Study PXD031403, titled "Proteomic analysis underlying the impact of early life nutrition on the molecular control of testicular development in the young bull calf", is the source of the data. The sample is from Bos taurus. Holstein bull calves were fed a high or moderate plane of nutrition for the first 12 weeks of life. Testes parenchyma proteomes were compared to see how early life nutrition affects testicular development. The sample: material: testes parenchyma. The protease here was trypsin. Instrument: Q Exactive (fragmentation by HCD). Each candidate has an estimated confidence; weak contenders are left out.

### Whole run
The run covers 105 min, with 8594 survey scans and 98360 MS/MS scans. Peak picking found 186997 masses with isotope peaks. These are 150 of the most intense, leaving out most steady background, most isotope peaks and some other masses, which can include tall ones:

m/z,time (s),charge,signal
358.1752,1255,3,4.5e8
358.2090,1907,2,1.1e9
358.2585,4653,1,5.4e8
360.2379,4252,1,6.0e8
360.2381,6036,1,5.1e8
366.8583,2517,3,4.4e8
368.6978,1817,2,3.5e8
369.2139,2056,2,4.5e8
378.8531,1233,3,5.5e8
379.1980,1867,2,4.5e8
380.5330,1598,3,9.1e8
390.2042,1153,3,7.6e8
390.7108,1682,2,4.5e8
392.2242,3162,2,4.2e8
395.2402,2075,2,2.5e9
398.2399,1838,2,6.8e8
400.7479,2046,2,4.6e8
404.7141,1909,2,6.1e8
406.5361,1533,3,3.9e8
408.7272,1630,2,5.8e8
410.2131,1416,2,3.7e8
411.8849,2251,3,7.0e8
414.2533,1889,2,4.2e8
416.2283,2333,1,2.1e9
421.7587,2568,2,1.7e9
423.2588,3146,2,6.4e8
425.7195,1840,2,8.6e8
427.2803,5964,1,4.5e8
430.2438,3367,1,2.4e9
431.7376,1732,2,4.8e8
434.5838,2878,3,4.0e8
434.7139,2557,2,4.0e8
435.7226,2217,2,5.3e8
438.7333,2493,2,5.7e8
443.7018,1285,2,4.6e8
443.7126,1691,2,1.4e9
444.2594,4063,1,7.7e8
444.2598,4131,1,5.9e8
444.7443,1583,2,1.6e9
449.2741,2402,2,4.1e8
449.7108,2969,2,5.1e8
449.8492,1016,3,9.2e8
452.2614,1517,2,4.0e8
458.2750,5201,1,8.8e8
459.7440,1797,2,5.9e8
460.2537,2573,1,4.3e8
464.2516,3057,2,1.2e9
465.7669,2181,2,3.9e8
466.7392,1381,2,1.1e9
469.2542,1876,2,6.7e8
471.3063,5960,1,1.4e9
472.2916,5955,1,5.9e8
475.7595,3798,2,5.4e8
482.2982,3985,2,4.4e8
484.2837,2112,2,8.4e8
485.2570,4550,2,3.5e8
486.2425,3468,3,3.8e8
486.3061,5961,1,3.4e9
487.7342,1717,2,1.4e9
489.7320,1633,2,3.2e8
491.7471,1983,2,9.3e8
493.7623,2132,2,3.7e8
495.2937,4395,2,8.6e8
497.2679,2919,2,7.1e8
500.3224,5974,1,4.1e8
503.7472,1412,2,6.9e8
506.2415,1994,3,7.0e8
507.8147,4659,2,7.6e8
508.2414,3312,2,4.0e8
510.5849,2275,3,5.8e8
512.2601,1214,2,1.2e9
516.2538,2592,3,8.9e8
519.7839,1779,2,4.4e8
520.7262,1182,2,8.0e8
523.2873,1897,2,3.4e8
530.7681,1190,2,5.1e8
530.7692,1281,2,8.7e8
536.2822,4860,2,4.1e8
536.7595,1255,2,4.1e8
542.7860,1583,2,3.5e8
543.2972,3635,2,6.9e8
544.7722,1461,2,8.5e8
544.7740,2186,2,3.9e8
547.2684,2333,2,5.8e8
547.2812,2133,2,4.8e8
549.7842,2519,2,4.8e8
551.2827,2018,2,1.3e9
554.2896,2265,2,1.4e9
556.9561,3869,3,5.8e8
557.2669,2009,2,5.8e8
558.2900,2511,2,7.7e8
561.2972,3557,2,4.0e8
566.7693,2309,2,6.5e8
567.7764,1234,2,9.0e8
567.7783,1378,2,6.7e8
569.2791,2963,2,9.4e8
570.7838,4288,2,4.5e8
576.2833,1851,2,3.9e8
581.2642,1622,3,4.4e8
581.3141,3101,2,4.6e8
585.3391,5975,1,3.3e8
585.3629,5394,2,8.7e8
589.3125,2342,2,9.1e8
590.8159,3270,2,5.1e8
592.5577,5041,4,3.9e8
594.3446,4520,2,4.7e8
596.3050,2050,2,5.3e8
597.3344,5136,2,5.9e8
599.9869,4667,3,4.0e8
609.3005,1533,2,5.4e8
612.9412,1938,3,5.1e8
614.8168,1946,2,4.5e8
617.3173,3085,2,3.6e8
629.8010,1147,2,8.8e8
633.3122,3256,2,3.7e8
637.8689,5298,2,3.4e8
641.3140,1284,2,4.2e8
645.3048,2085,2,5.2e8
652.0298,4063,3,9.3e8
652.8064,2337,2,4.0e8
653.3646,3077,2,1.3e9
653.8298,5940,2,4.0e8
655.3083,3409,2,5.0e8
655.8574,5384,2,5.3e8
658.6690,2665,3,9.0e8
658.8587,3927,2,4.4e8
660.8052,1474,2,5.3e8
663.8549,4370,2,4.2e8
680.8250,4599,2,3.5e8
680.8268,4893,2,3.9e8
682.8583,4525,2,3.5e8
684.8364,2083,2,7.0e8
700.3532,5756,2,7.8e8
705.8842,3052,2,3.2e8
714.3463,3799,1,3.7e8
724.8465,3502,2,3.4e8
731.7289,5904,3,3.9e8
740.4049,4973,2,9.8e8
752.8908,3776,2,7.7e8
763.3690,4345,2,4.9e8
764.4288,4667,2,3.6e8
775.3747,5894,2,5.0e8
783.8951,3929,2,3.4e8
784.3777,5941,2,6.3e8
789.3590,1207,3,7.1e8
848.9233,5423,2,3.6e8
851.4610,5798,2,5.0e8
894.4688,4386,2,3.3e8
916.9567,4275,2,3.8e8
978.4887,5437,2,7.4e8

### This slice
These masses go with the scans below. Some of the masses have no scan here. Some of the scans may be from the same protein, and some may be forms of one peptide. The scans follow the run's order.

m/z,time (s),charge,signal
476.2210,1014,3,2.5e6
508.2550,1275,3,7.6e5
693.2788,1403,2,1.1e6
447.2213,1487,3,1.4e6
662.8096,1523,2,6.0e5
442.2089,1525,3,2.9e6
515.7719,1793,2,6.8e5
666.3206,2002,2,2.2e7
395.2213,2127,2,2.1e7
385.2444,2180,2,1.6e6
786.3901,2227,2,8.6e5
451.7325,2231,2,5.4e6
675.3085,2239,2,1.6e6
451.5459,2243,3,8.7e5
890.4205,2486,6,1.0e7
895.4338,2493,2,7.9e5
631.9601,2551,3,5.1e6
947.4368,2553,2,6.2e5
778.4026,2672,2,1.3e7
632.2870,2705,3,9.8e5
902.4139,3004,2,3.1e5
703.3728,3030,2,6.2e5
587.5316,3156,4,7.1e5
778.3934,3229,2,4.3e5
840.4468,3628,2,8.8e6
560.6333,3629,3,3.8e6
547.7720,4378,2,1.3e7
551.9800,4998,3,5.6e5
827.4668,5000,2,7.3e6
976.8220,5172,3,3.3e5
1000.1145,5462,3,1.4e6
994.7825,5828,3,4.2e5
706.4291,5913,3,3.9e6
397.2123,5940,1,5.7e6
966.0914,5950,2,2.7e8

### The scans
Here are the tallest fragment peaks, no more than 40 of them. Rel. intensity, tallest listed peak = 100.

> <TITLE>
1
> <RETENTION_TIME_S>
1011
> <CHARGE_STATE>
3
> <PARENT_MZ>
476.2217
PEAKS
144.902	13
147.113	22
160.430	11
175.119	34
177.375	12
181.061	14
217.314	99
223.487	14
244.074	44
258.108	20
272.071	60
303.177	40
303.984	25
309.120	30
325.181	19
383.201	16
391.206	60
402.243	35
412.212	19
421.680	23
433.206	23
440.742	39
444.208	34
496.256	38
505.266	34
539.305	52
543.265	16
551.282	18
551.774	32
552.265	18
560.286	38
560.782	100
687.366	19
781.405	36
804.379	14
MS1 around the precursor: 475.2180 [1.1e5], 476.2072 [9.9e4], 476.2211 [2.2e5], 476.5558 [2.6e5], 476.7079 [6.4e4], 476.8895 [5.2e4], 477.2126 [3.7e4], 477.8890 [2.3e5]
Fragment ions: 175.12 is y1 +R, 303.18 is y2 +Q, 402.24 is y3 +V, 539.31 is y4 +H, 781.41 is y6 +NQ, 391.21 is y6++, 440.74 is y7++ +V, 505.27 is y8++ +E, 433.21 is y10+++ +C[+57.0215]Q, 496.26 is y8-H2O++, 560.29 is y9-H2O++, 560.78 is y9-NH3++, 272.07 is b2-H2O, 258.11 is QE internal
Proposed peptide: EC[+57.0215]QEVNQHVQR - very high, 99%

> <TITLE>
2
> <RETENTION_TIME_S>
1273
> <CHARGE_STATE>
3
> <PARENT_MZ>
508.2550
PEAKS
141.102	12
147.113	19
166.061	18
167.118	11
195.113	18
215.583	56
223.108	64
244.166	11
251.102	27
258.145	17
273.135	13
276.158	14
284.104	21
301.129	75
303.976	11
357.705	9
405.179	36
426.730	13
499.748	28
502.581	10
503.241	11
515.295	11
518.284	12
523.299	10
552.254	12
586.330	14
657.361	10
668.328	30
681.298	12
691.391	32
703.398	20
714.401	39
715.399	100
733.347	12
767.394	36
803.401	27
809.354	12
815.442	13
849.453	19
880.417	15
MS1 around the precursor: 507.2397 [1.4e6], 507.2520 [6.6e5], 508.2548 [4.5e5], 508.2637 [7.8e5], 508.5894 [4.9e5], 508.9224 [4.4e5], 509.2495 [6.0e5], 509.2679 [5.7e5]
Fragment ions: 147.11 is y1 +K, 276.16 is y2 +E, 518.28 is y4 +LE, 714.40 is y6 +PV, 357.71 is y6++, 552.25 is b4, 681.30 is b5 +E, 809.35 is b6 +Q, 405.18 is b6++, 503.24 is b8++ +PV, 258.15 is y2-H2O, 502.58 is prec-NH3+++
Proposed peptide: EREHEQPVLEEK - very high, 99%

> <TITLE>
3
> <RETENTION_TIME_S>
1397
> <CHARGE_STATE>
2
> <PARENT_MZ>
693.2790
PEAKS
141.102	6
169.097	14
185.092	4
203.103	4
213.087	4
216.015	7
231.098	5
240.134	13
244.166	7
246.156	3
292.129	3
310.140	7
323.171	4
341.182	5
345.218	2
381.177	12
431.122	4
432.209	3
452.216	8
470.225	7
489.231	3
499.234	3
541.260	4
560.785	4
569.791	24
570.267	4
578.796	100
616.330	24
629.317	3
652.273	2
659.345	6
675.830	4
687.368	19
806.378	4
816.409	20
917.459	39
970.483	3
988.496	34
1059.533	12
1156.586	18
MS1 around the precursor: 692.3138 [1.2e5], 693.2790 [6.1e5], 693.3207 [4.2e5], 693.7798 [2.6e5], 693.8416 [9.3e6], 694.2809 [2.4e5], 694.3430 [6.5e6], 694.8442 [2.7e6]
Fragment ions: 246.16 is y2 +AR, 345.22 is y3 +V, 659.35 is y6 +GEQ, 806.38 is y7 +M[+15.9949], 431.12 is b4-H2O
Proposed peptide: EGDM[+15.9949]MM[+15.9949]GEQVAR - moderate, 80% / EGDM[+15.9949]M[+15.9949]MGEQVAR - very low, 5%
Probably mixed in: ETPAATEAPSSTPK (2+, m/z 693.84): 231.10 is b2, 244.17 is y2, 470.23 is b5, 616.33 is y6, 687.37 is y7, 816.41 is y8, 917.46 is y9, 988.50 is y10, 1059.53 is y11, 1156.59 is y12

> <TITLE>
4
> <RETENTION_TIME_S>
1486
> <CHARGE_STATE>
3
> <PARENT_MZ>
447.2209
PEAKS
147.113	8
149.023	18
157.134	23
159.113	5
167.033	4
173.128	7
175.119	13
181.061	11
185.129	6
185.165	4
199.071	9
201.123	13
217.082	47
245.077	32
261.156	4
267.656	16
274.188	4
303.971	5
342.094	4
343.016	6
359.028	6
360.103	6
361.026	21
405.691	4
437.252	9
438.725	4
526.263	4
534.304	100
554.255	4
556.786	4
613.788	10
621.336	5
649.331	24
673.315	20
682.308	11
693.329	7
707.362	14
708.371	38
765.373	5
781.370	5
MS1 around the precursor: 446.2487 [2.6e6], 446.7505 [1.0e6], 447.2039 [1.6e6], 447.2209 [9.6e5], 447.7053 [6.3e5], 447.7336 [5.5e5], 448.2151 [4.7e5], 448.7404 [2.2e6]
Fragment ions: 147.11 is y1 +K, 261.16 is y2 +N, 673.32 is y6, 405.69 is y7++ +H, 613.79 is y11++, 201.12 is b2 +LS, 649.33 is b6-H2O, 173.13 is a2
Proposed peptide: LSESLHPADENK - very high, 99%

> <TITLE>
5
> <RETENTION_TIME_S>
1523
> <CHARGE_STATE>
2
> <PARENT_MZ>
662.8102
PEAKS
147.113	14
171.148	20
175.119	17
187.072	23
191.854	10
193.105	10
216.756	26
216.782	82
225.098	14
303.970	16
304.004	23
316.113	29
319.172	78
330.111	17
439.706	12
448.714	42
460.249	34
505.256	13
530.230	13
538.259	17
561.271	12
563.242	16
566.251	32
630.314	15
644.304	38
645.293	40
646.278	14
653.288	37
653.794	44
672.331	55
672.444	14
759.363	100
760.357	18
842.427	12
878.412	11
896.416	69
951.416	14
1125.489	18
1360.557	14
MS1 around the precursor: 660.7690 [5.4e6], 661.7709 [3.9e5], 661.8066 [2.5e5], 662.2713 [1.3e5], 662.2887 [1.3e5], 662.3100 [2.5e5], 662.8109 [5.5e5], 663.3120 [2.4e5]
Fragment ions: 175.12 is y1 +R, 460.25 is y4 +EGV, 672.33 is y6 +PD, 759.36 is y7 +S, 896.42 is y8 +H, 448.71 is y8++, 505.26 is y9++ +L, 187.07 is b2 +GE, 316.11 is b3 +E, 566.25 is b5 +LH, 653.29 is b6 +S, 878.41 is y8-H2O, 439.71 is y8-H2O++, 561.27 is y10-NH3++, 538.26 is a5, 225.10 is HS internal
Proposed peptide: GEELHSPDEGVR - very high, 99%

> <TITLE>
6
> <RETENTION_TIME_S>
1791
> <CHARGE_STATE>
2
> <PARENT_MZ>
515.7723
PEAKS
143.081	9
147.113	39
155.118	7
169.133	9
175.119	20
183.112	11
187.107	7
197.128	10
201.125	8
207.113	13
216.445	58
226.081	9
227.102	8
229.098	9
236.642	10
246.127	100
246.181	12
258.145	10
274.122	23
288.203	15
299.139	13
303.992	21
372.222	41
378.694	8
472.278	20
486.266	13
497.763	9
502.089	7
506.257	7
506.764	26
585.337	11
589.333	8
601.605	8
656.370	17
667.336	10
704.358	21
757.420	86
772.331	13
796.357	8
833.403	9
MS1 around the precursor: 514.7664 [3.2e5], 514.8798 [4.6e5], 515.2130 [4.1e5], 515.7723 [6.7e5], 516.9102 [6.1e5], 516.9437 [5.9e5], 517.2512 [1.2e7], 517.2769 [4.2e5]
Fragment ions: 147.11 is y1 +K, 372.22 is y4 +PGA, 486.27 is y5 +N, 585.34 is y6 +V, 656.37 is y7 +A, 757.42 is y8 +T, 274.12 is b2 +C[+57.0215]L, 201.13 is y2-NH3, 258.15 is y3-NH3, 796.36 is b8-NH3, 246.13 is a2, 506.76 is prec-H2O++
Proposed peptide: C[+57.0215]LTAVNPGAK - very high, 99%

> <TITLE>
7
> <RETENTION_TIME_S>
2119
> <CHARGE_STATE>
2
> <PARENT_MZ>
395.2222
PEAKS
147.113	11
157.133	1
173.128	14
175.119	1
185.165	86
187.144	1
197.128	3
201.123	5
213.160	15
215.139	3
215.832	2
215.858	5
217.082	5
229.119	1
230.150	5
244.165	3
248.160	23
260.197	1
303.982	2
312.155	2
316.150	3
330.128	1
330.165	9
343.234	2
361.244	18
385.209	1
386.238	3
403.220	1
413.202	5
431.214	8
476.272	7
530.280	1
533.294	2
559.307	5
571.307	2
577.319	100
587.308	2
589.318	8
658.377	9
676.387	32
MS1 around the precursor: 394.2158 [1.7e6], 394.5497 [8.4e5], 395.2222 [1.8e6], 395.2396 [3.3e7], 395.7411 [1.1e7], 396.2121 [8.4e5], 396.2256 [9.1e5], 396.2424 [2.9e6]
Fragment ions: 147.11 is y1 +K, 260.20 is y2 +L, 589.32 is y5 +EEA, 201.12 is b2 +SL, 330.17 is b3 +E, 571.31 is y5-H2O, 312.16 is b3-H2O, 173.13 is a2
Proposed peptide: SLEEALK - moderate, 65% / SLDDVIK - very low, 20%

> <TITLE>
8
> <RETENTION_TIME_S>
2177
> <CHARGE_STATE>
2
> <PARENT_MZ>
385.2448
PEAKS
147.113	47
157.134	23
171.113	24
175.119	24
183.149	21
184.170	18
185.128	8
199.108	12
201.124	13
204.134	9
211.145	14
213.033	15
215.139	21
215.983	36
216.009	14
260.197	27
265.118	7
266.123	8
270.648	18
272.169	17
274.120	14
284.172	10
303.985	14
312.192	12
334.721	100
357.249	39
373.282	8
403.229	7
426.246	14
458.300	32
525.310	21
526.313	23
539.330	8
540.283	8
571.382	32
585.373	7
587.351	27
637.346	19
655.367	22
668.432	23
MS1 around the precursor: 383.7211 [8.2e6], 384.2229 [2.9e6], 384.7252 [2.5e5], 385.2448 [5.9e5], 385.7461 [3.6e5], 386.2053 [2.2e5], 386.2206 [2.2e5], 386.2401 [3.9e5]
Fragment ions: 147.11 is y1 +K, 260.20 is y2 +L, 357.25 is y3 +P, 458.30 is y4 +T, 571.38 is y5 +I, 668.43 is y6 +P, 334.72 is y6++, 199.11 is b2 +TP, 312.19 is b3 +I, 171.11 is a2, 183.15 is PI-CO internal, 211.15 is PI internal, 215.14 is IT internal
Proposed peptide: TPITPLK - very high, 99%

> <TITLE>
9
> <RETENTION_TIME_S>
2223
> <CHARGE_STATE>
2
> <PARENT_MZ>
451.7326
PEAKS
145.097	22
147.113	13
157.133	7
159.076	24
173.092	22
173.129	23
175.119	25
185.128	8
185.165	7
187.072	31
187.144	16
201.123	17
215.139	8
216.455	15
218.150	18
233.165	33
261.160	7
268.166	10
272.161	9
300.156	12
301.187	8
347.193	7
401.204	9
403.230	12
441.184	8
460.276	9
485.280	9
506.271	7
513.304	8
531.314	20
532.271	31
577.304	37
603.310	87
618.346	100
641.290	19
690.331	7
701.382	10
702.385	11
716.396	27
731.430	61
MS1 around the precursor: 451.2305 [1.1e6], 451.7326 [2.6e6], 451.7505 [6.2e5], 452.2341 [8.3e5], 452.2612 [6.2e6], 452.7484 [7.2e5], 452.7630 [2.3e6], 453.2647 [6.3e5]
Fragment ions: 175.12 is y1 +R, 403.23 is y3 +VE, 532.27 is y4 +E, 603.31 is y5 +A, 716.40 is y6 +L, 187.07 is b2 +DA, 300.16 is b3 +L, 159.08 is a2, 272.16 is a3
Proposed peptide: DALAEVER - very high, 99%
Probably mixed in: ATISALEAK (2+, m/z 452.26): 147.11 is y1, 173.09 is b2, 218.15 is y2, 347.19 is y3, 460.28 is y4, 531.31 is y5, 618.35 is y6, 731.43 is y7

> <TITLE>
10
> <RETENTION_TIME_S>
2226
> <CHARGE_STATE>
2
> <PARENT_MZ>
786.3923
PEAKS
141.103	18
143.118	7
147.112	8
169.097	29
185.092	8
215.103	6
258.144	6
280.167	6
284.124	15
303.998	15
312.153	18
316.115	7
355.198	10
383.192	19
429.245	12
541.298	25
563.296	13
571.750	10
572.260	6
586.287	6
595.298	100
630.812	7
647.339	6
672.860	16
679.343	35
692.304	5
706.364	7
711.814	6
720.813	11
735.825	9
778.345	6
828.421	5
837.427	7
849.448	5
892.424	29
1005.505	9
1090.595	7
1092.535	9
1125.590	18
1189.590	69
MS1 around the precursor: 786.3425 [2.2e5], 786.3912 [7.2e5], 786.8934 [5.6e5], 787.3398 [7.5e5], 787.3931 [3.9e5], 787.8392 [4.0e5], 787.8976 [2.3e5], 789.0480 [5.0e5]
Fragment ions: 147.11 is y1 +K, 429.25 is y4 +GPQ, 892.42 is y9, 1005.51 is y10 +L, 1092.54 is y11 +S, 1189.59 is y12 +P, 595.30 is y12++, 630.81 is y13++ +A, 679.34 is y14++ +P, 215.10 is b2 +VD, 312.15 is b3 +P, 383.19 is b4 +A, 258.14 is y2-NH3, 355.20 is y3-NH3, 828.42 is y9-CH4SO, 1125.59 is y12-CH4SO, 563.30 is y12-CH4SO++, 586.29 is y12-H2O++, 647.34 is y14-CH4SO++, 141.10 is PA-CO internal, 169.10 is PA internal, 185.09 is PS internal, 284.12 is DPA internal
Proposed peptide: VDPAPSLGSM[+15.9949]TAGPQK - very high, 99%

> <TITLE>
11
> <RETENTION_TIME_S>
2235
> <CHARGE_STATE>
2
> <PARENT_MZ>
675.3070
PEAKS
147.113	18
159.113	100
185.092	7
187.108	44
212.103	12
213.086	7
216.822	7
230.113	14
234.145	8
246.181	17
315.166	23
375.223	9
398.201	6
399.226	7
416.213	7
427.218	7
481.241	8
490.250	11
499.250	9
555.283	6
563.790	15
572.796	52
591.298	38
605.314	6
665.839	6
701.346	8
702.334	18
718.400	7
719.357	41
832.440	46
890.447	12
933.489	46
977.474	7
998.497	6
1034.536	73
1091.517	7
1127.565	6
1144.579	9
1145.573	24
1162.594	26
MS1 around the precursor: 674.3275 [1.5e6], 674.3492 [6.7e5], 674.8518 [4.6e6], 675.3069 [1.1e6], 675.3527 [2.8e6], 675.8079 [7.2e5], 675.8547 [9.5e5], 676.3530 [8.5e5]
Fragment ions: 147.11 is y1 +K, 234.15 is y2 +S, 605.31 is y5 +EEL, 718.40 is y6 +L, 890.45 is y8 +GD, 977.47 is y9 +S, 1091.52 is y10 +N
Proposed peptide: EENSGDLEELSK - high, 90%
Probably mixed in: SVQTTLQTDEVK (2+, m/z 674.85): 187.11 is b2, 246.18 is y2, 315.17 is b3, 375.22 is y3, 416.21 is b4, 490.25 is y4, 591.30 is y5, 719.36 is y6, 832.44 is y7, 933.49 is y8, 1034.54 is y9, 1162.59 is y10

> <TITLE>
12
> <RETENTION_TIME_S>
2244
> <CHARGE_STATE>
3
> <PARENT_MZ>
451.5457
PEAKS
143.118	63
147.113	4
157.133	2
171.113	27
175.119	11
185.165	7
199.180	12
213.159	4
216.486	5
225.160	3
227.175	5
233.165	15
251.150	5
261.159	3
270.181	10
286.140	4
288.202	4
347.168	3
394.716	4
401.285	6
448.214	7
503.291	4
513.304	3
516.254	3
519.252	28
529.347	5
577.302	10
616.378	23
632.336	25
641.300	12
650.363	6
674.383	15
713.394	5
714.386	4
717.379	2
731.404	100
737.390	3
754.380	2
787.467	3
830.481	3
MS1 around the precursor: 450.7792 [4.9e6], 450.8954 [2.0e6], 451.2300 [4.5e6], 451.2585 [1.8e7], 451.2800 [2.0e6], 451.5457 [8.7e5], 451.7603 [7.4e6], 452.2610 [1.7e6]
Fragment ions: 147.11 is y1 +K, 737.39 is y7, 641.30 is y11++
Proposed peptide: ADDQWGPEGHLK - high, 90%
Probably mixed in: AVDSQILR (2+, m/z 451.26): 171.11 is b2, 175.12 is y1, 286.14 is b3, 288.20 is y2, 401.29 is y3, 529.35 is y4, 616.38 is y5, 731.40 is y6

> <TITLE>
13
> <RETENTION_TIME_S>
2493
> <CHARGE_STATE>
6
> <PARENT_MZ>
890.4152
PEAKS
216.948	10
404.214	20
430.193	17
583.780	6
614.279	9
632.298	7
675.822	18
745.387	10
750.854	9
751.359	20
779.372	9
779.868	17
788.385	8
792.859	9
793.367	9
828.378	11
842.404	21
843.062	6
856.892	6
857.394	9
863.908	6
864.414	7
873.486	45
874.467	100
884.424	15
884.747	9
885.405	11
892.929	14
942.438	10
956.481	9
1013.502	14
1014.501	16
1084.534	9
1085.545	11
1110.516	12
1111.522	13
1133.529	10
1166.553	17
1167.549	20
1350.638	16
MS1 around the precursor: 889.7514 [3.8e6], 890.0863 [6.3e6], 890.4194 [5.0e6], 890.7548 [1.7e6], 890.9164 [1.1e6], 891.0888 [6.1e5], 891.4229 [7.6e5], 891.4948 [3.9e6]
Fragment ions: no assignments
Proposed peptide: not identified

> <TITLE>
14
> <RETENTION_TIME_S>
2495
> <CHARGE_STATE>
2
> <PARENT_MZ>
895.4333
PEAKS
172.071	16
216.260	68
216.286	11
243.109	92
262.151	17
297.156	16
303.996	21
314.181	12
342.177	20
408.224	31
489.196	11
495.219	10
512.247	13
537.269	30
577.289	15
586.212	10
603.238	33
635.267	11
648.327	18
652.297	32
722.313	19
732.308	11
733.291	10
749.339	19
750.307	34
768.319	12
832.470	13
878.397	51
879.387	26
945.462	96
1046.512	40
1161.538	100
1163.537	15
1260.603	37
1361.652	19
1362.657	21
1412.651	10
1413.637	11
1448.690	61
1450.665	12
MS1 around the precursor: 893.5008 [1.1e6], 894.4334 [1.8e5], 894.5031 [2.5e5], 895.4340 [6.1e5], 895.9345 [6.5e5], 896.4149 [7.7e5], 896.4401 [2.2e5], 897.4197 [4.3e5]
Fragment ions: 262.15 is y2 +SR, 577.29 is y5 +SVE, 648.33 is y6 +A, 945.46 is y9 +PAE, 1046.51 is y10 +T, 1161.54 is y11 +D, 1260.60 is y12 +V, 1361.65 is y13 +T, 1448.69 is y14 +S, 172.07 is b2 +GN, 243.11 is b3 +A, 342.18 is b4 +V, 512.25 is b6-H2O, 314.18 is a4, 1362.66 is y13 isotope
Proposed peptide: GNAVSTVDTPAEASVESR - very high, 99%

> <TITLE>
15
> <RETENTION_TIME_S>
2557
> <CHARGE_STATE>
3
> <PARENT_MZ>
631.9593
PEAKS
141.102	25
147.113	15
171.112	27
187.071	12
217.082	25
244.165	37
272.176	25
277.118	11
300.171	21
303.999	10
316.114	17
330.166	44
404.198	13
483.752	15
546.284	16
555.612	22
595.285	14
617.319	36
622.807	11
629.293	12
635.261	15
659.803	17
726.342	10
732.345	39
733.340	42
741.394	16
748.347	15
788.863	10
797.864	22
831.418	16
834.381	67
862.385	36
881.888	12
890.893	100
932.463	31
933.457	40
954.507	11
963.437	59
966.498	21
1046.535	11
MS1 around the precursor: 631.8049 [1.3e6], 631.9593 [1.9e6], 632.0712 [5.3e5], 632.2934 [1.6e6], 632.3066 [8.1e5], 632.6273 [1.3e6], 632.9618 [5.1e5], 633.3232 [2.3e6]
Fragment ions: 147.11 is y1 +K, 404.20 is y3 +PC[+57.0215], 617.32 is y5 +GR, 732.35 is y6 +D, 831.42 is y7 +V, 932.46 is y8 +T, 595.29 is y10++ +EQ, 659.80 is y11++ +E, 733.34 is y12++ +F, 797.86 is y13++ +E, 862.39 is y14++ +E, 890.89 is y15++ +G, 171.11 is b2 +IG, 788.86 is y13-H2O++, 881.89 is y15-H2O++, 187.07 is GE internal, 277.12 is EF internal, 316.11 is GEE internal
Proposed peptide: IGEEFEEQTVDGRPC[+57.0215]K - very high, 99%

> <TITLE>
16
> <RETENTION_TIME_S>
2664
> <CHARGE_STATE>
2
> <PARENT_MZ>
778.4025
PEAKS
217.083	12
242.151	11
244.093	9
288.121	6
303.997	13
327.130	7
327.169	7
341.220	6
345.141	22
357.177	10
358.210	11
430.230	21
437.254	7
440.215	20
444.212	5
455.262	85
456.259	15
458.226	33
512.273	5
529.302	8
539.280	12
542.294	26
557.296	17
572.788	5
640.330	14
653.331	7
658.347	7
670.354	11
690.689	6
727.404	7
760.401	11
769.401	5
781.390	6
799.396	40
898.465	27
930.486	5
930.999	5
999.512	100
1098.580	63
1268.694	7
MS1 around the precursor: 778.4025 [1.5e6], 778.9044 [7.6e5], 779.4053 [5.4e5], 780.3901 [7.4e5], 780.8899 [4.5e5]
Fragment ions: 358.21 is y4, 455.26 is y5 +P, 542.29 is y6 +S, 670.35 is y7 +Q, 799.40 is y8 +E, 898.47 is y9 +V, 999.51 is y10 +T, 1098.58 is y11 +V, 1268.69 is y13 +GL, 217.08 is b2 +TD, 288.12 is b3 +A, 345.14 is b4 +G, 458.23 is b5 +L, 557.30 is b6 +V, 658.35 is b7 +T, 653.33 is y7-NH3, 781.39 is y8-H2O, 327.13 is b4-H2O, 440.22 is b5-H2O, 539.28 is b6-H2O, 640.33 is b7-H2O, 430.23 is a5, 529.30 is a6, 769.40 is prec-H2O++, 242.15 is AGL internal, 244.09 is DAG internal, 341.22 is AGLV internal, 357.18 is VEQ internal, 444.21 is VEQS internal
Proposed peptide: TDAGLVTVEQSPPGGK - very high, 99%

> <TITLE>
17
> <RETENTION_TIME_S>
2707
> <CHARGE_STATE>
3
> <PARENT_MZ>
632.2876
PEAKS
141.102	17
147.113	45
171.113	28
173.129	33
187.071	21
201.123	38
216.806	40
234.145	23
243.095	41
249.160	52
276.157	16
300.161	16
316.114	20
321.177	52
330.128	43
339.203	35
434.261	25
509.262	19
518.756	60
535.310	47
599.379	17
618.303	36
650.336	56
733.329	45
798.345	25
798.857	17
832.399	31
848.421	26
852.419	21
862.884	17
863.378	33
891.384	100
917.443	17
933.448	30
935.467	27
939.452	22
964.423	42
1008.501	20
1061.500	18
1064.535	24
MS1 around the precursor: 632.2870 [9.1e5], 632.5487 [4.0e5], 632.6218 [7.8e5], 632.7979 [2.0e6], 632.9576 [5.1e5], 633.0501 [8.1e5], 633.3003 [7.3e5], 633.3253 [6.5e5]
Fragment ions: no assignments
Proposed peptide: unknown

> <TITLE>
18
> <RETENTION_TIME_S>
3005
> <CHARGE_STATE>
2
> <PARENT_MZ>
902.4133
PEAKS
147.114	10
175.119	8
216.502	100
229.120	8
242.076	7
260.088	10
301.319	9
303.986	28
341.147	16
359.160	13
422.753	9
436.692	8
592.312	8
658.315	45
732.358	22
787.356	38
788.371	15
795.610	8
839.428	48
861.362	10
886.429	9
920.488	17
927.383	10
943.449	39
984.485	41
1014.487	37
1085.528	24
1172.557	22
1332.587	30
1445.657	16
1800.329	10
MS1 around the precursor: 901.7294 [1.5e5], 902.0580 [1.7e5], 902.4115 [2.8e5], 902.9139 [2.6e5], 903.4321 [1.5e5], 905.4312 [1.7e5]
Fragment ions: 175.12 is y1 +R, 658.32 is y5, 787.36 is y6 +E, 886.43 is y7 +V, 943.45 is y8 +G, 1014.49 is y9 +A, 1085.53 is y10 +A, 1172.56 is y11 +S, 1332.59 is y12 +C[+57.0215], 1445.66 is y13 +L, 260.09 is b3 +DGS, 359.16 is b4 +V, 242.08 is b3-H2O, 341.15 is b4-H2O, 229.12 is VE internal
Proposed peptide: DGSVLC[+57.0215]SAAGVEPQEER - very high, 99%

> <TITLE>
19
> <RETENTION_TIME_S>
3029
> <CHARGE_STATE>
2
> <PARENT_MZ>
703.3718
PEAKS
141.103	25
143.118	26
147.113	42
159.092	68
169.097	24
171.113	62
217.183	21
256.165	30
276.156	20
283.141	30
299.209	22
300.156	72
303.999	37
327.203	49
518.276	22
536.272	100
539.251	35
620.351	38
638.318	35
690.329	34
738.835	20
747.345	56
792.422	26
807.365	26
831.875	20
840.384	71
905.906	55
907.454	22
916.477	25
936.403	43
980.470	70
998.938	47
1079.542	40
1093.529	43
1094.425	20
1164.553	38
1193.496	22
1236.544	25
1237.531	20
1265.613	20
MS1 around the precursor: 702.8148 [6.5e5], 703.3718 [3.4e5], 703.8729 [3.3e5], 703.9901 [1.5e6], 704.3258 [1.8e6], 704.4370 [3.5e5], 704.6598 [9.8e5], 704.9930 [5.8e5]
Fragment ions: 147.11 is y1 +K, 539.25 is y5, 638.32 is y6 +V, 980.47 is y9 +DQV, 1079.54 is y10 +V, 256.17 is b3 +VGV, 327.20 is b4 +A, 916.48 is y9-CH4SO, 299.21 is a4
Proposed peptide: VGVAVDQVVGM[+15.9949]STK - high, 90%

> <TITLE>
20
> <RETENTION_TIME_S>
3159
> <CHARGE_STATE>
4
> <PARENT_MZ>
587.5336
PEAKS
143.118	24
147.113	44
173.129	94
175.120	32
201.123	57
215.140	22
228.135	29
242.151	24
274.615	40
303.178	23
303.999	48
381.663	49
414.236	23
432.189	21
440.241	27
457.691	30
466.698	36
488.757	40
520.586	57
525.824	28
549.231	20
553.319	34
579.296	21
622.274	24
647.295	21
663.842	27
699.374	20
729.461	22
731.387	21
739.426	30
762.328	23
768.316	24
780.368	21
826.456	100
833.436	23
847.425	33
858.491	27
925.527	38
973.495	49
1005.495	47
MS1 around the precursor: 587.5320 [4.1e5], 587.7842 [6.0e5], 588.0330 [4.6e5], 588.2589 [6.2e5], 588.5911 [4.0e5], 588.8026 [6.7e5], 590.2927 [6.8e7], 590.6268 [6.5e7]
Fragment ions: 175.12 is y1 +R, 303.18 is y2 +Q, 440.24 is y3 +H, 553.32 is y4 +L, 739.43 is y6 +SV, 826.46 is y7 +S, 925.53 is y8 +V, 663.84 is y12++, 699.37 is y13++ +A, 274.62 is b5++, 647.30 is b6 +V, 762.33 is b7 +D, 381.66 is b7++, 432.19 is b8++ +T, 466.70 is b9-H2O++
Proposed peptide: HGHSEVDTSAESNAVSSVLHQR - very high, 99%

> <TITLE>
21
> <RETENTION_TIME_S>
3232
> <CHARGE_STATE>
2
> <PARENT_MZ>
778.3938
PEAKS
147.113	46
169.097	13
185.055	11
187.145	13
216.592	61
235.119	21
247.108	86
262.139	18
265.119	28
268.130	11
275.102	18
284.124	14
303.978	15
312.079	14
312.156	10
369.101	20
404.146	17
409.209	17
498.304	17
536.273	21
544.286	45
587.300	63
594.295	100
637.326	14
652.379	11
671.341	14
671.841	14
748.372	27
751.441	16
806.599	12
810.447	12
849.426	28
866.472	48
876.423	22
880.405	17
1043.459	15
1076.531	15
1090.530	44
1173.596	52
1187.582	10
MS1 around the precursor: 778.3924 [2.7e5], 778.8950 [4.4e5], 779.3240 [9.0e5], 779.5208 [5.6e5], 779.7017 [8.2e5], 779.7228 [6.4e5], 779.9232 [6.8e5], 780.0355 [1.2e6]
Relative to scan 10, this peptide measures about 16.00 Da lighter. The peaks in common include that scan's b3 and y1. Moved by the same mass, divided by the ion's charge: that scan's y9 to 876.42, y11 to 1076.53, y12 to 1173.60, y12++ to 587.30, y14++ to 671.34.
Fragment ions: 147.11 is y1 +K, 876.42 is y9, 1076.53 is y11 +SL, 1173.60 is y12 +P, 587.30 is y12++, 671.34 is y14++ +PA, 312.16 is b3 +VDP, 284.12 is DPA internal, 671.84 is y14++ isotope
Proposed peptide: VDPAPSLGSMTAGPQK - high, 90%

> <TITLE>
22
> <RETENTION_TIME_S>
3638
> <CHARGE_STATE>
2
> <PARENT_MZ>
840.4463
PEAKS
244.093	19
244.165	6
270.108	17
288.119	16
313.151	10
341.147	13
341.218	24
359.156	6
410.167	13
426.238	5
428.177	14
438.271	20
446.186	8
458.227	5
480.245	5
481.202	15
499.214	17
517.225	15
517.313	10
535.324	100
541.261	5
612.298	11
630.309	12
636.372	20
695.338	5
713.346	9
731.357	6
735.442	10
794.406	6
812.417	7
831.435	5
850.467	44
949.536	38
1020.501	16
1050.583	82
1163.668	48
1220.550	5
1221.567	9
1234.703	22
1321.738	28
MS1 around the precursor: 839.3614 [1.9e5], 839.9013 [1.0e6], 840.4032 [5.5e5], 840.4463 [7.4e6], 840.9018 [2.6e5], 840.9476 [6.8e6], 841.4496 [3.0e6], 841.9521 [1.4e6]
Fragment ions: 244.17 is y2 +PK, 341.22 is y3 +P, 438.27 is y4 +P, 535.32 is y5 +P, 636.37 is y6 +T, 735.44 is y7 +V, 850.47 is y8 +D, 949.54 is y9 +V, 1050.58 is y10 +T, 1163.67 is y11 +L, 1234.70 is y12 +A, 1321.74 is y13 +S, 288.12 is b3 +ADT, 359.16 is b4 +A, 446.19 is b5 +S, 517.23 is b6 +A, 630.31 is b7 +L, 731.36 is b8 +T, 270.11 is b3-H2O, 341.15 is b4-H2O, 428.18 is b5-H2O, 499.21 is b6-H2O, 612.30 is b7-H2O, 713.35 is b8-H2O, 812.42 is b9-H2O, 831.44 is prec-H2O++
Proposed peptide: ADTASALTVDVTPPPPK - very high, 99%

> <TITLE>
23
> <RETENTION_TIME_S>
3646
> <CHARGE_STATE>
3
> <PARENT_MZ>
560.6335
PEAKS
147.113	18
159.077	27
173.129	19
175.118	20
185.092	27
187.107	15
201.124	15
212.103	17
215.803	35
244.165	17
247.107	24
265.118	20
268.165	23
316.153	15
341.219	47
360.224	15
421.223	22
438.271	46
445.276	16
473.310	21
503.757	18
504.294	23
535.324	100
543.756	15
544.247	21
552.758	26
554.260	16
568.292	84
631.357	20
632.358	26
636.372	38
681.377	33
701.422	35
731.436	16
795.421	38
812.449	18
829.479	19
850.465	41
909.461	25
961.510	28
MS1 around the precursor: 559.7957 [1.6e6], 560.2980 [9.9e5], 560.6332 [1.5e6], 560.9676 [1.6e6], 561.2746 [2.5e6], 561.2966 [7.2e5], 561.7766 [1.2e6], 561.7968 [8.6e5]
The same neutral mass as scan 22, in a different charge state and at about the same time. Shared peaks include scan 22's y2, y3, y4, y5, y6 and y8.
Fragment ions: 147.11 is y1 +K, 244.17 is y2 +P, 341.22 is y3 +P, 438.27 is y4 +P, 535.32 is y5 +P, 268.17 is y5++, 636.37 is y6 +T, 850.47 is y8 +DV, 159.08 is a2
Proposed peptide: ADTASALTVDVTPPPPK - high, 90%
Probably mixed in: DPNNLFM[+15.9949]VR (2+, m/z 561.27): 175.12 is y1, 421.22 is y3, 554.26 is b5, 568.29 is y4, 681.38 is y5, 795.42 is y6, 909.46 is y7

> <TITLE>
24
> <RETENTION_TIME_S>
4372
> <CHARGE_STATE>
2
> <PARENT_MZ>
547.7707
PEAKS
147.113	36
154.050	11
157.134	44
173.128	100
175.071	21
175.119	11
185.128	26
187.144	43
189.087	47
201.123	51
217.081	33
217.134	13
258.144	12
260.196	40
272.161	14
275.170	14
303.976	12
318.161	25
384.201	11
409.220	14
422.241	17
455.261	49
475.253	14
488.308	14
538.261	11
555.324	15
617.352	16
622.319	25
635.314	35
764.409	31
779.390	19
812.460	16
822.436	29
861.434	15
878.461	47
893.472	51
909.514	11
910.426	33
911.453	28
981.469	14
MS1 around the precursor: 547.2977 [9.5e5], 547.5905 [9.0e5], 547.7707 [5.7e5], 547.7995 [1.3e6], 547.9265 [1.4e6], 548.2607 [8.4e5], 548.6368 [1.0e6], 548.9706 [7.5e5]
Fragment ions: 147.11 is y1 +K, 260.20 is y2 +L, 488.31 is y4 +DL, 617.35 is y5 +E, 878.46 is y7 +NF, 217.08 is b2 +SE, 861.43 is y7-NH3, 189.09 is a2
Proposed peptide: SENFEDLLK - very high, 99%
Probably mixed in: SLASLFAEQK (2+, m/z 547.30): 201.12 is b2, 272.16 is b3, 275.17 is y2, 475.25 is y4, 622.32 is y5, 822.44 is y7, 893.47 is y8

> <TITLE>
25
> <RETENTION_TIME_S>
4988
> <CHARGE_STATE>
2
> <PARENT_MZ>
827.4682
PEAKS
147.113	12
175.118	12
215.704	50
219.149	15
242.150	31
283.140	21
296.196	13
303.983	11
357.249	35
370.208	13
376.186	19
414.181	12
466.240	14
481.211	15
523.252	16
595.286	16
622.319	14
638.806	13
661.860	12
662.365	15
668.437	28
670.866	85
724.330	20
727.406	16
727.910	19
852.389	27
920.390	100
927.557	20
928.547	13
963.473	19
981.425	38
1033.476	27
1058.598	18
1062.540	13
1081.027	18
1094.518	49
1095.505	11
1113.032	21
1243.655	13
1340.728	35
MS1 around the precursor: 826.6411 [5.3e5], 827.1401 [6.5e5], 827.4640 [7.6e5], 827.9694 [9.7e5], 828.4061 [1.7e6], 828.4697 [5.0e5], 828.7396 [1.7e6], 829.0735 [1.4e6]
Relative to scan 8, this peptide measures about 884.45 Da heavier. The peaks in common include that scan's y1, y3 and y6.
Fragment ions: 147.11 is y1 +K, 357.25 is y3 +PL, 668.44 is y6 +PIT, 927.56 is y9 +TGT, 1058.60 is y10 +M, 1243.66 is y12 +GQ, 1340.73 is y13 +P, 670.87 is y13++, 727.41 is y14++ +L, 661.86 is y13-H2O++, 296.20 is b3-H2O, 283.14 is PGQ internal, 414.18 is PGQM internal, 662.37 is y13-H2O++ isotope, 727.91 is y14++ isotope
Proposed peptide: ISLPGQMTGTPITPLK - very high, 99%
Probably mixed in: LQQLFNHTM[+15.9949]FILEQEEYQR (3+, m/z 828.41): 175.12 is y1, 242.15 is b2, 370.21 is b3, 466.24 is y3, 595.29 is y4, 724.33 is y5, 852.39 is y6, 981.43 is y7, 1094.52 is y8

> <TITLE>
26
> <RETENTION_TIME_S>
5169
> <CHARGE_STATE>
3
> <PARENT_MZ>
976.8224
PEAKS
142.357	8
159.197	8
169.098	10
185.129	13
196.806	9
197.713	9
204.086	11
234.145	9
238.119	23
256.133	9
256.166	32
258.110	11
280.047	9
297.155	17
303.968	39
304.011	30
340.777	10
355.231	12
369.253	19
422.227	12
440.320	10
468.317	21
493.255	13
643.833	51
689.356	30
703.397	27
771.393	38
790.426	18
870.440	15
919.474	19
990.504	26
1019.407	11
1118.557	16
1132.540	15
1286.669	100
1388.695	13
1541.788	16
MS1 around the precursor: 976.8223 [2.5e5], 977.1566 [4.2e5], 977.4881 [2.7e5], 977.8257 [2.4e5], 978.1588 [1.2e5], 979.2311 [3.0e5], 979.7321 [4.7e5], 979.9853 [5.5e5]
Fragment ions: 234.15 is y2 +SK, 422.23 is y4 +ST, 493.26 is y5 +A, 703.40 is y7 +PL, 790.43 is y8 +S, 919.47 is y9 +E, 990.50 is y10 +A, 1118.56 is y11 +Q, 1286.67 is y13 +PA, 643.83 is y13++, 1541.79 is y16 +PSA, 771.39 is y16++, 870.44 is y18++ +PT, 185.13 is b2 +AL, 256.17 is b3 +A, 369.25 is b4 +L, 468.32 is b5 +V, 1132.54 is b11, 440.32 is a5, 169.10 is AP internal, 297.16 is PAQ internal
Proposed peptide: ALALVSADDFEGPTPSAPAQAESPLASTSK - very high, 99%

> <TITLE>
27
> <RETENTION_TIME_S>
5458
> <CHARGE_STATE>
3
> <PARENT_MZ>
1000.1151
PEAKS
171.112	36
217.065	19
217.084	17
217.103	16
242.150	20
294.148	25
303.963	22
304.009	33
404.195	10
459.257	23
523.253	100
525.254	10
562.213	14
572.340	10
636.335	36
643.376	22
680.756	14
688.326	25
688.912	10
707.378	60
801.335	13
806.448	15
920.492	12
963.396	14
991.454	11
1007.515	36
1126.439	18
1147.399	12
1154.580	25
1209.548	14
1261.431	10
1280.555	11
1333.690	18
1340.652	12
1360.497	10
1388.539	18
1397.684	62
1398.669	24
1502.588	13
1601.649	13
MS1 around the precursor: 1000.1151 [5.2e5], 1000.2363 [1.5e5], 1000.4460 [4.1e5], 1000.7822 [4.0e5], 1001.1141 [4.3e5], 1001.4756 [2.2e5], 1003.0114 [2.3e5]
Fragment ions: 294.15 is y2 +M[+15.9949]K, 523.25 is y4 +TQ, 636.34 is y5 +I, 707.38 is y6 +A, 806.45 is y7 +V, 920.49 is y8 +N, 1007.52 is y9 +S, 1154.58 is y10 +F, 1340.65 is y12 +GE, 1397.68 is y13 +G, 171.11 is b2 +VA, 242.15 is b3 +A, 688.33 is b7, 963.40 is b9 +DC[+57.0215], 1126.44 is b10 +Y, 1388.54 is b12 +FD, 1502.59 is b13 +N, 1601.65 is b14 +V, 404.20 is y3-H2O, 459.26 is y4-CH4SO, 572.34 is y5-CH4SO, 643.38 is y6-CH4SO, 562.21 is PEGYD internal
Proposed peptide: VAAPEGYDC[+57.0215]YFDNVGGEFSNVAITQM[+15.9949]K - very high, 99%

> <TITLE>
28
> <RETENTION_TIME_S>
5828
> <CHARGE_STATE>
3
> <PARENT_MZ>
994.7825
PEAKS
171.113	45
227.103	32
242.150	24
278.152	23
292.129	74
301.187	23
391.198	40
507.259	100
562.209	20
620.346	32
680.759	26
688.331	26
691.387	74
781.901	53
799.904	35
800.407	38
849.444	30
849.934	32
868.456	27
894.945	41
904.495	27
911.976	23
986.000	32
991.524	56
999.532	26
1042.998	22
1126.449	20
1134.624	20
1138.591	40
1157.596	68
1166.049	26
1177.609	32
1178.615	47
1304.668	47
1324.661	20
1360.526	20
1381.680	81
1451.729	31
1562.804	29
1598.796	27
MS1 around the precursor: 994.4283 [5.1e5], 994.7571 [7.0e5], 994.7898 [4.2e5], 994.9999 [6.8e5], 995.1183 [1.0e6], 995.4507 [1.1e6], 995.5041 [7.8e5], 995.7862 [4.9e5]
Compared with scan 27, the neutral mass is about 16.00 Da lighter. The peaks in common include that scan's b2, b3, b7 and b10. Shifted by that mass: scan 27's y2 to 278.15, y4 to 507.26, y5 to 620.35, y6 to 691.39, y8 to 904.50.
Fragment ions: 278.15 is y2 +MK, 507.26 is y4 +TQ, 620.35 is y5 +I, 691.39 is y6 +A, 904.50 is y8 +NV, 991.52 is y9 +S, 1138.59 is y10 +F, 1324.66 is y12 +GE, 1381.68 is y13 +G, 171.11 is b2 +VA, 242.15 is b3 +A, 688.33 is b7, 1126.45 is b10 +DC[+57.0215]Y
Proposed peptide: VAAPEGYDC[+57.0215]YFDNVGGEFSNVAITQMK - very high, 99%

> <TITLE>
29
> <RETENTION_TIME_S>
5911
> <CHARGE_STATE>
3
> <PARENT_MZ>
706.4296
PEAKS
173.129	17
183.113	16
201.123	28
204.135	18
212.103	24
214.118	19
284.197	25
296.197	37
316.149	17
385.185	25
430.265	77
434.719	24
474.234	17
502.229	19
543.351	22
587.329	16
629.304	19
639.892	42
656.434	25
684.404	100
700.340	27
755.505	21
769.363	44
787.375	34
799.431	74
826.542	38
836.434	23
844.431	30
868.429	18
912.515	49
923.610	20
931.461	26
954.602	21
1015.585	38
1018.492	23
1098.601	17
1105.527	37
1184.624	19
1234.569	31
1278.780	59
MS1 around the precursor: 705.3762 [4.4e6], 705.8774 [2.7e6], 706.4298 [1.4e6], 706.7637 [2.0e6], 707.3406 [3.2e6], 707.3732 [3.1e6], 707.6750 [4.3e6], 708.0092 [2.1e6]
Fragment ions: 430.27 is y3 +PK[+58.0055]K, 543.35 is y4 +L, 656.43 is y5 +L, 755.51 is y6 +V, 826.54 is y7 +A, 954.60 is y8 +Q, 1278.78 is y11 +PNI, 639.89 is y11++, 201.12 is b2 +VT, 183.11 is b2-H2O, 296.20 is b3-H2O, 173.13 is a2, 214.12 is GGV internal, 284.20 is AVL internal
Proposed peptide: VTIAQGGVLPNIQAVLLPK[+58.0055]K - very low, 35%

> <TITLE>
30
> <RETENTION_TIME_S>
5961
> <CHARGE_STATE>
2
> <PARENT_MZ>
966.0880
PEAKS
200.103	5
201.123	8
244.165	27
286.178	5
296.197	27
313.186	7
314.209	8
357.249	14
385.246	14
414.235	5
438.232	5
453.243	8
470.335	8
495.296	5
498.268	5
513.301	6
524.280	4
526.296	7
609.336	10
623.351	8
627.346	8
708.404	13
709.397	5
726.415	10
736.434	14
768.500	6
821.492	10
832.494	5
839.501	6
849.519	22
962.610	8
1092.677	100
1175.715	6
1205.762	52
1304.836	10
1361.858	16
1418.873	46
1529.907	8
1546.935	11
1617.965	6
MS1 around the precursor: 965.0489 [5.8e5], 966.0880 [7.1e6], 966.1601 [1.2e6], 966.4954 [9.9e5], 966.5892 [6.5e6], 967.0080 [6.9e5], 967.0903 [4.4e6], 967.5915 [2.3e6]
Fragment ions: 244.17 is y2 +PK, 357.25 is y3 +L, 470.34 is y4 +L, 768.50 is y7 +QAV, 1092.68 is y10 +PNI, 1205.76 is y11 +L, 1304.84 is y12 +V, 1361.86 is y13 +G, 1418.87 is y14 +G, 1546.94 is y15 +Q, 1617.97 is y16 +A, 201.12 is b2 +VT, 314.21 is b3 +I, 385.25 is b4 +A, 513.30 is b5 +Q, 627.35 is b7 +GG, 726.42 is b8 +V, 839.50 is b9 +L, 1529.91 is y15-NH3, 296.20 is b3-H2O, 495.30 is b5-H2O, 609.34 is b7-H2O, 708.40 is b8-H2O, 709.40 is b8-NH3, 821.49 is b9-H2O, 200.10 is AQ internal, 286.18 is TIA internal, 313.19 is IAQ internal, 414.24 is TIAQ internal, 453.24 is PNIQ internal, 524.28 is PNIQA internal, 623.35 is PNIQAV internal
Proposed peptide: VTIAQGGVLPNIQAVLLPK - very high, 99%

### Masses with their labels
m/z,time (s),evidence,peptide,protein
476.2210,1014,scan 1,EC[+57.0215]QEVNQHVQR,bst-2A1
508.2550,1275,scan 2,EREHEQPVLEEK,BOD1L1
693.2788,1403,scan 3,EGDM[+15.9949]MM[+15.9949]GEQVAR (site uncertain),PTGR1
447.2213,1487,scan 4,LSESLHPADENK,BOD1L1
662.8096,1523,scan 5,GEELHSPDEGVR,IPO9
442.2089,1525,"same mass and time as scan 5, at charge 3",GEELHSPDEGVR,IPO9
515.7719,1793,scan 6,C[+57.0215]LTAVNPGAK,BOD1L1
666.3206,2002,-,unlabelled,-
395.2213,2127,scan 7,SLEEALK (uncertain),"PTGR1 (or a close relative), if the peptide is right"
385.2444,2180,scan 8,TPITPLK,GORASP2
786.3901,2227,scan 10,VDPAPSLGSM[+15.9949]TAGPQK,BOD1L1
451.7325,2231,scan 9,DALAEVER,bst-2A1
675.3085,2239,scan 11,EENSGDLEELSK,BOD1L1
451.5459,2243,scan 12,ADDQWGPEGHLK,BOD1L1
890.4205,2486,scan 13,unlabelled,-
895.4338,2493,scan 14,GNAVSTVDTPAEASVESR,BOD1L1
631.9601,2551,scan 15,IGEEFEEQTVDGRPC[+57.0215]K,CRABP2
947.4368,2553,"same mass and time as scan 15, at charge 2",IGEEFEEQTVDGRPC[+57.0215]K,CRABP2
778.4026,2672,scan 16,TDAGLVTVEQSPPGGK,BOD1L1
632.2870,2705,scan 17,unlabelled,-
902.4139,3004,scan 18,DGSVLC[+57.0215]SAAGVEPQEER,BOD1L1
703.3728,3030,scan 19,VGVAVDQVVGM[+15.9949]STK,BOD1L1
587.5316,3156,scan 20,HGHSEVDTSAESNAVSSVLHQR,BOD1L1
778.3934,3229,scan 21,VDPAPSLGSMTAGPQK,BOD1L1
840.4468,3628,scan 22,ADTASALTVDVTPPPPK,GORASP2
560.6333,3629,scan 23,ADTASALTVDVTPPPPK,GORASP2
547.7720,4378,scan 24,SENFEDLLK,CRABP2
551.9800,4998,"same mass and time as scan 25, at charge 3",ISLPGQMTGTPITPLK,GORASP2
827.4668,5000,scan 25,ISLPGQMTGTPITPLK,GORASP2
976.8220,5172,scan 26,ALALVSADDFEGPTPSAPAQAESPLASTSK,BOD1L1
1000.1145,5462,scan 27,VAAPEGYDC[+57.0215]YFDNVGGEFSNVAITQM[+15.9949]K,a variant or close relative of PTGR1
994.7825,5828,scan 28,VAAPEGYDC[+57.0215]YFDNVGGEFSNVAITQMK,a variant or close relative of PTGR1
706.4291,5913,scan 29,VTIAQGGVLPNIQAVLLPK[+58.0055]K (only a guess),"H2AJ (or a close relative), if the peptide is right"
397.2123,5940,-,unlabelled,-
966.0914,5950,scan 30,VTIAQGGVLPNIQAVLLPK,H2AJ (or a close relative)

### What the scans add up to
- Scans 1 and 9: 2 peptides of Bone marrow stromal antigen 2 type A-1 (bst-2A1, J7M5G6). These scans cover residues 71-81 and 134-141 of its 175 residues.
- Scans 2, 4, 6, 10, 11, 12, 14, 16, 18, 19, 20, 21 and 26: 12 peptides of Biorientation of chromosomes in cell division 1 like 1 (BOD1L1, A0AAA9T5M5). These scans cover residues 632-643, 1276-1291, 1344-1361, 1430-1443, 1469-1490, 1729-1745, 2175-2204, 2231-2242, 2476-2485, 2487-2498, 2744-2755 and 2826-2841 of its 2982 residues.
- Scans 3, 27 and 28: 2 peptides of Prostaglandin reductase 1 (PTGR1, Q3SZJ4) or of its close relatives. Scan 7 may belong here too.
- Scans 8, 22, 23 and 25: 3 peptides of Golgi reassembly stacking protein 2 (GORASP2, A0A3Q1MS08). These scans cover residues 242-257 and 434-450 of its 484 residues.
- Scans 15 and 24: 2 peptides of Cellular retinoic acid-binding protein 2 (CRABP2, Q5PXY7). These scans cover residues 13-21 and 68-83 of its 138 residues.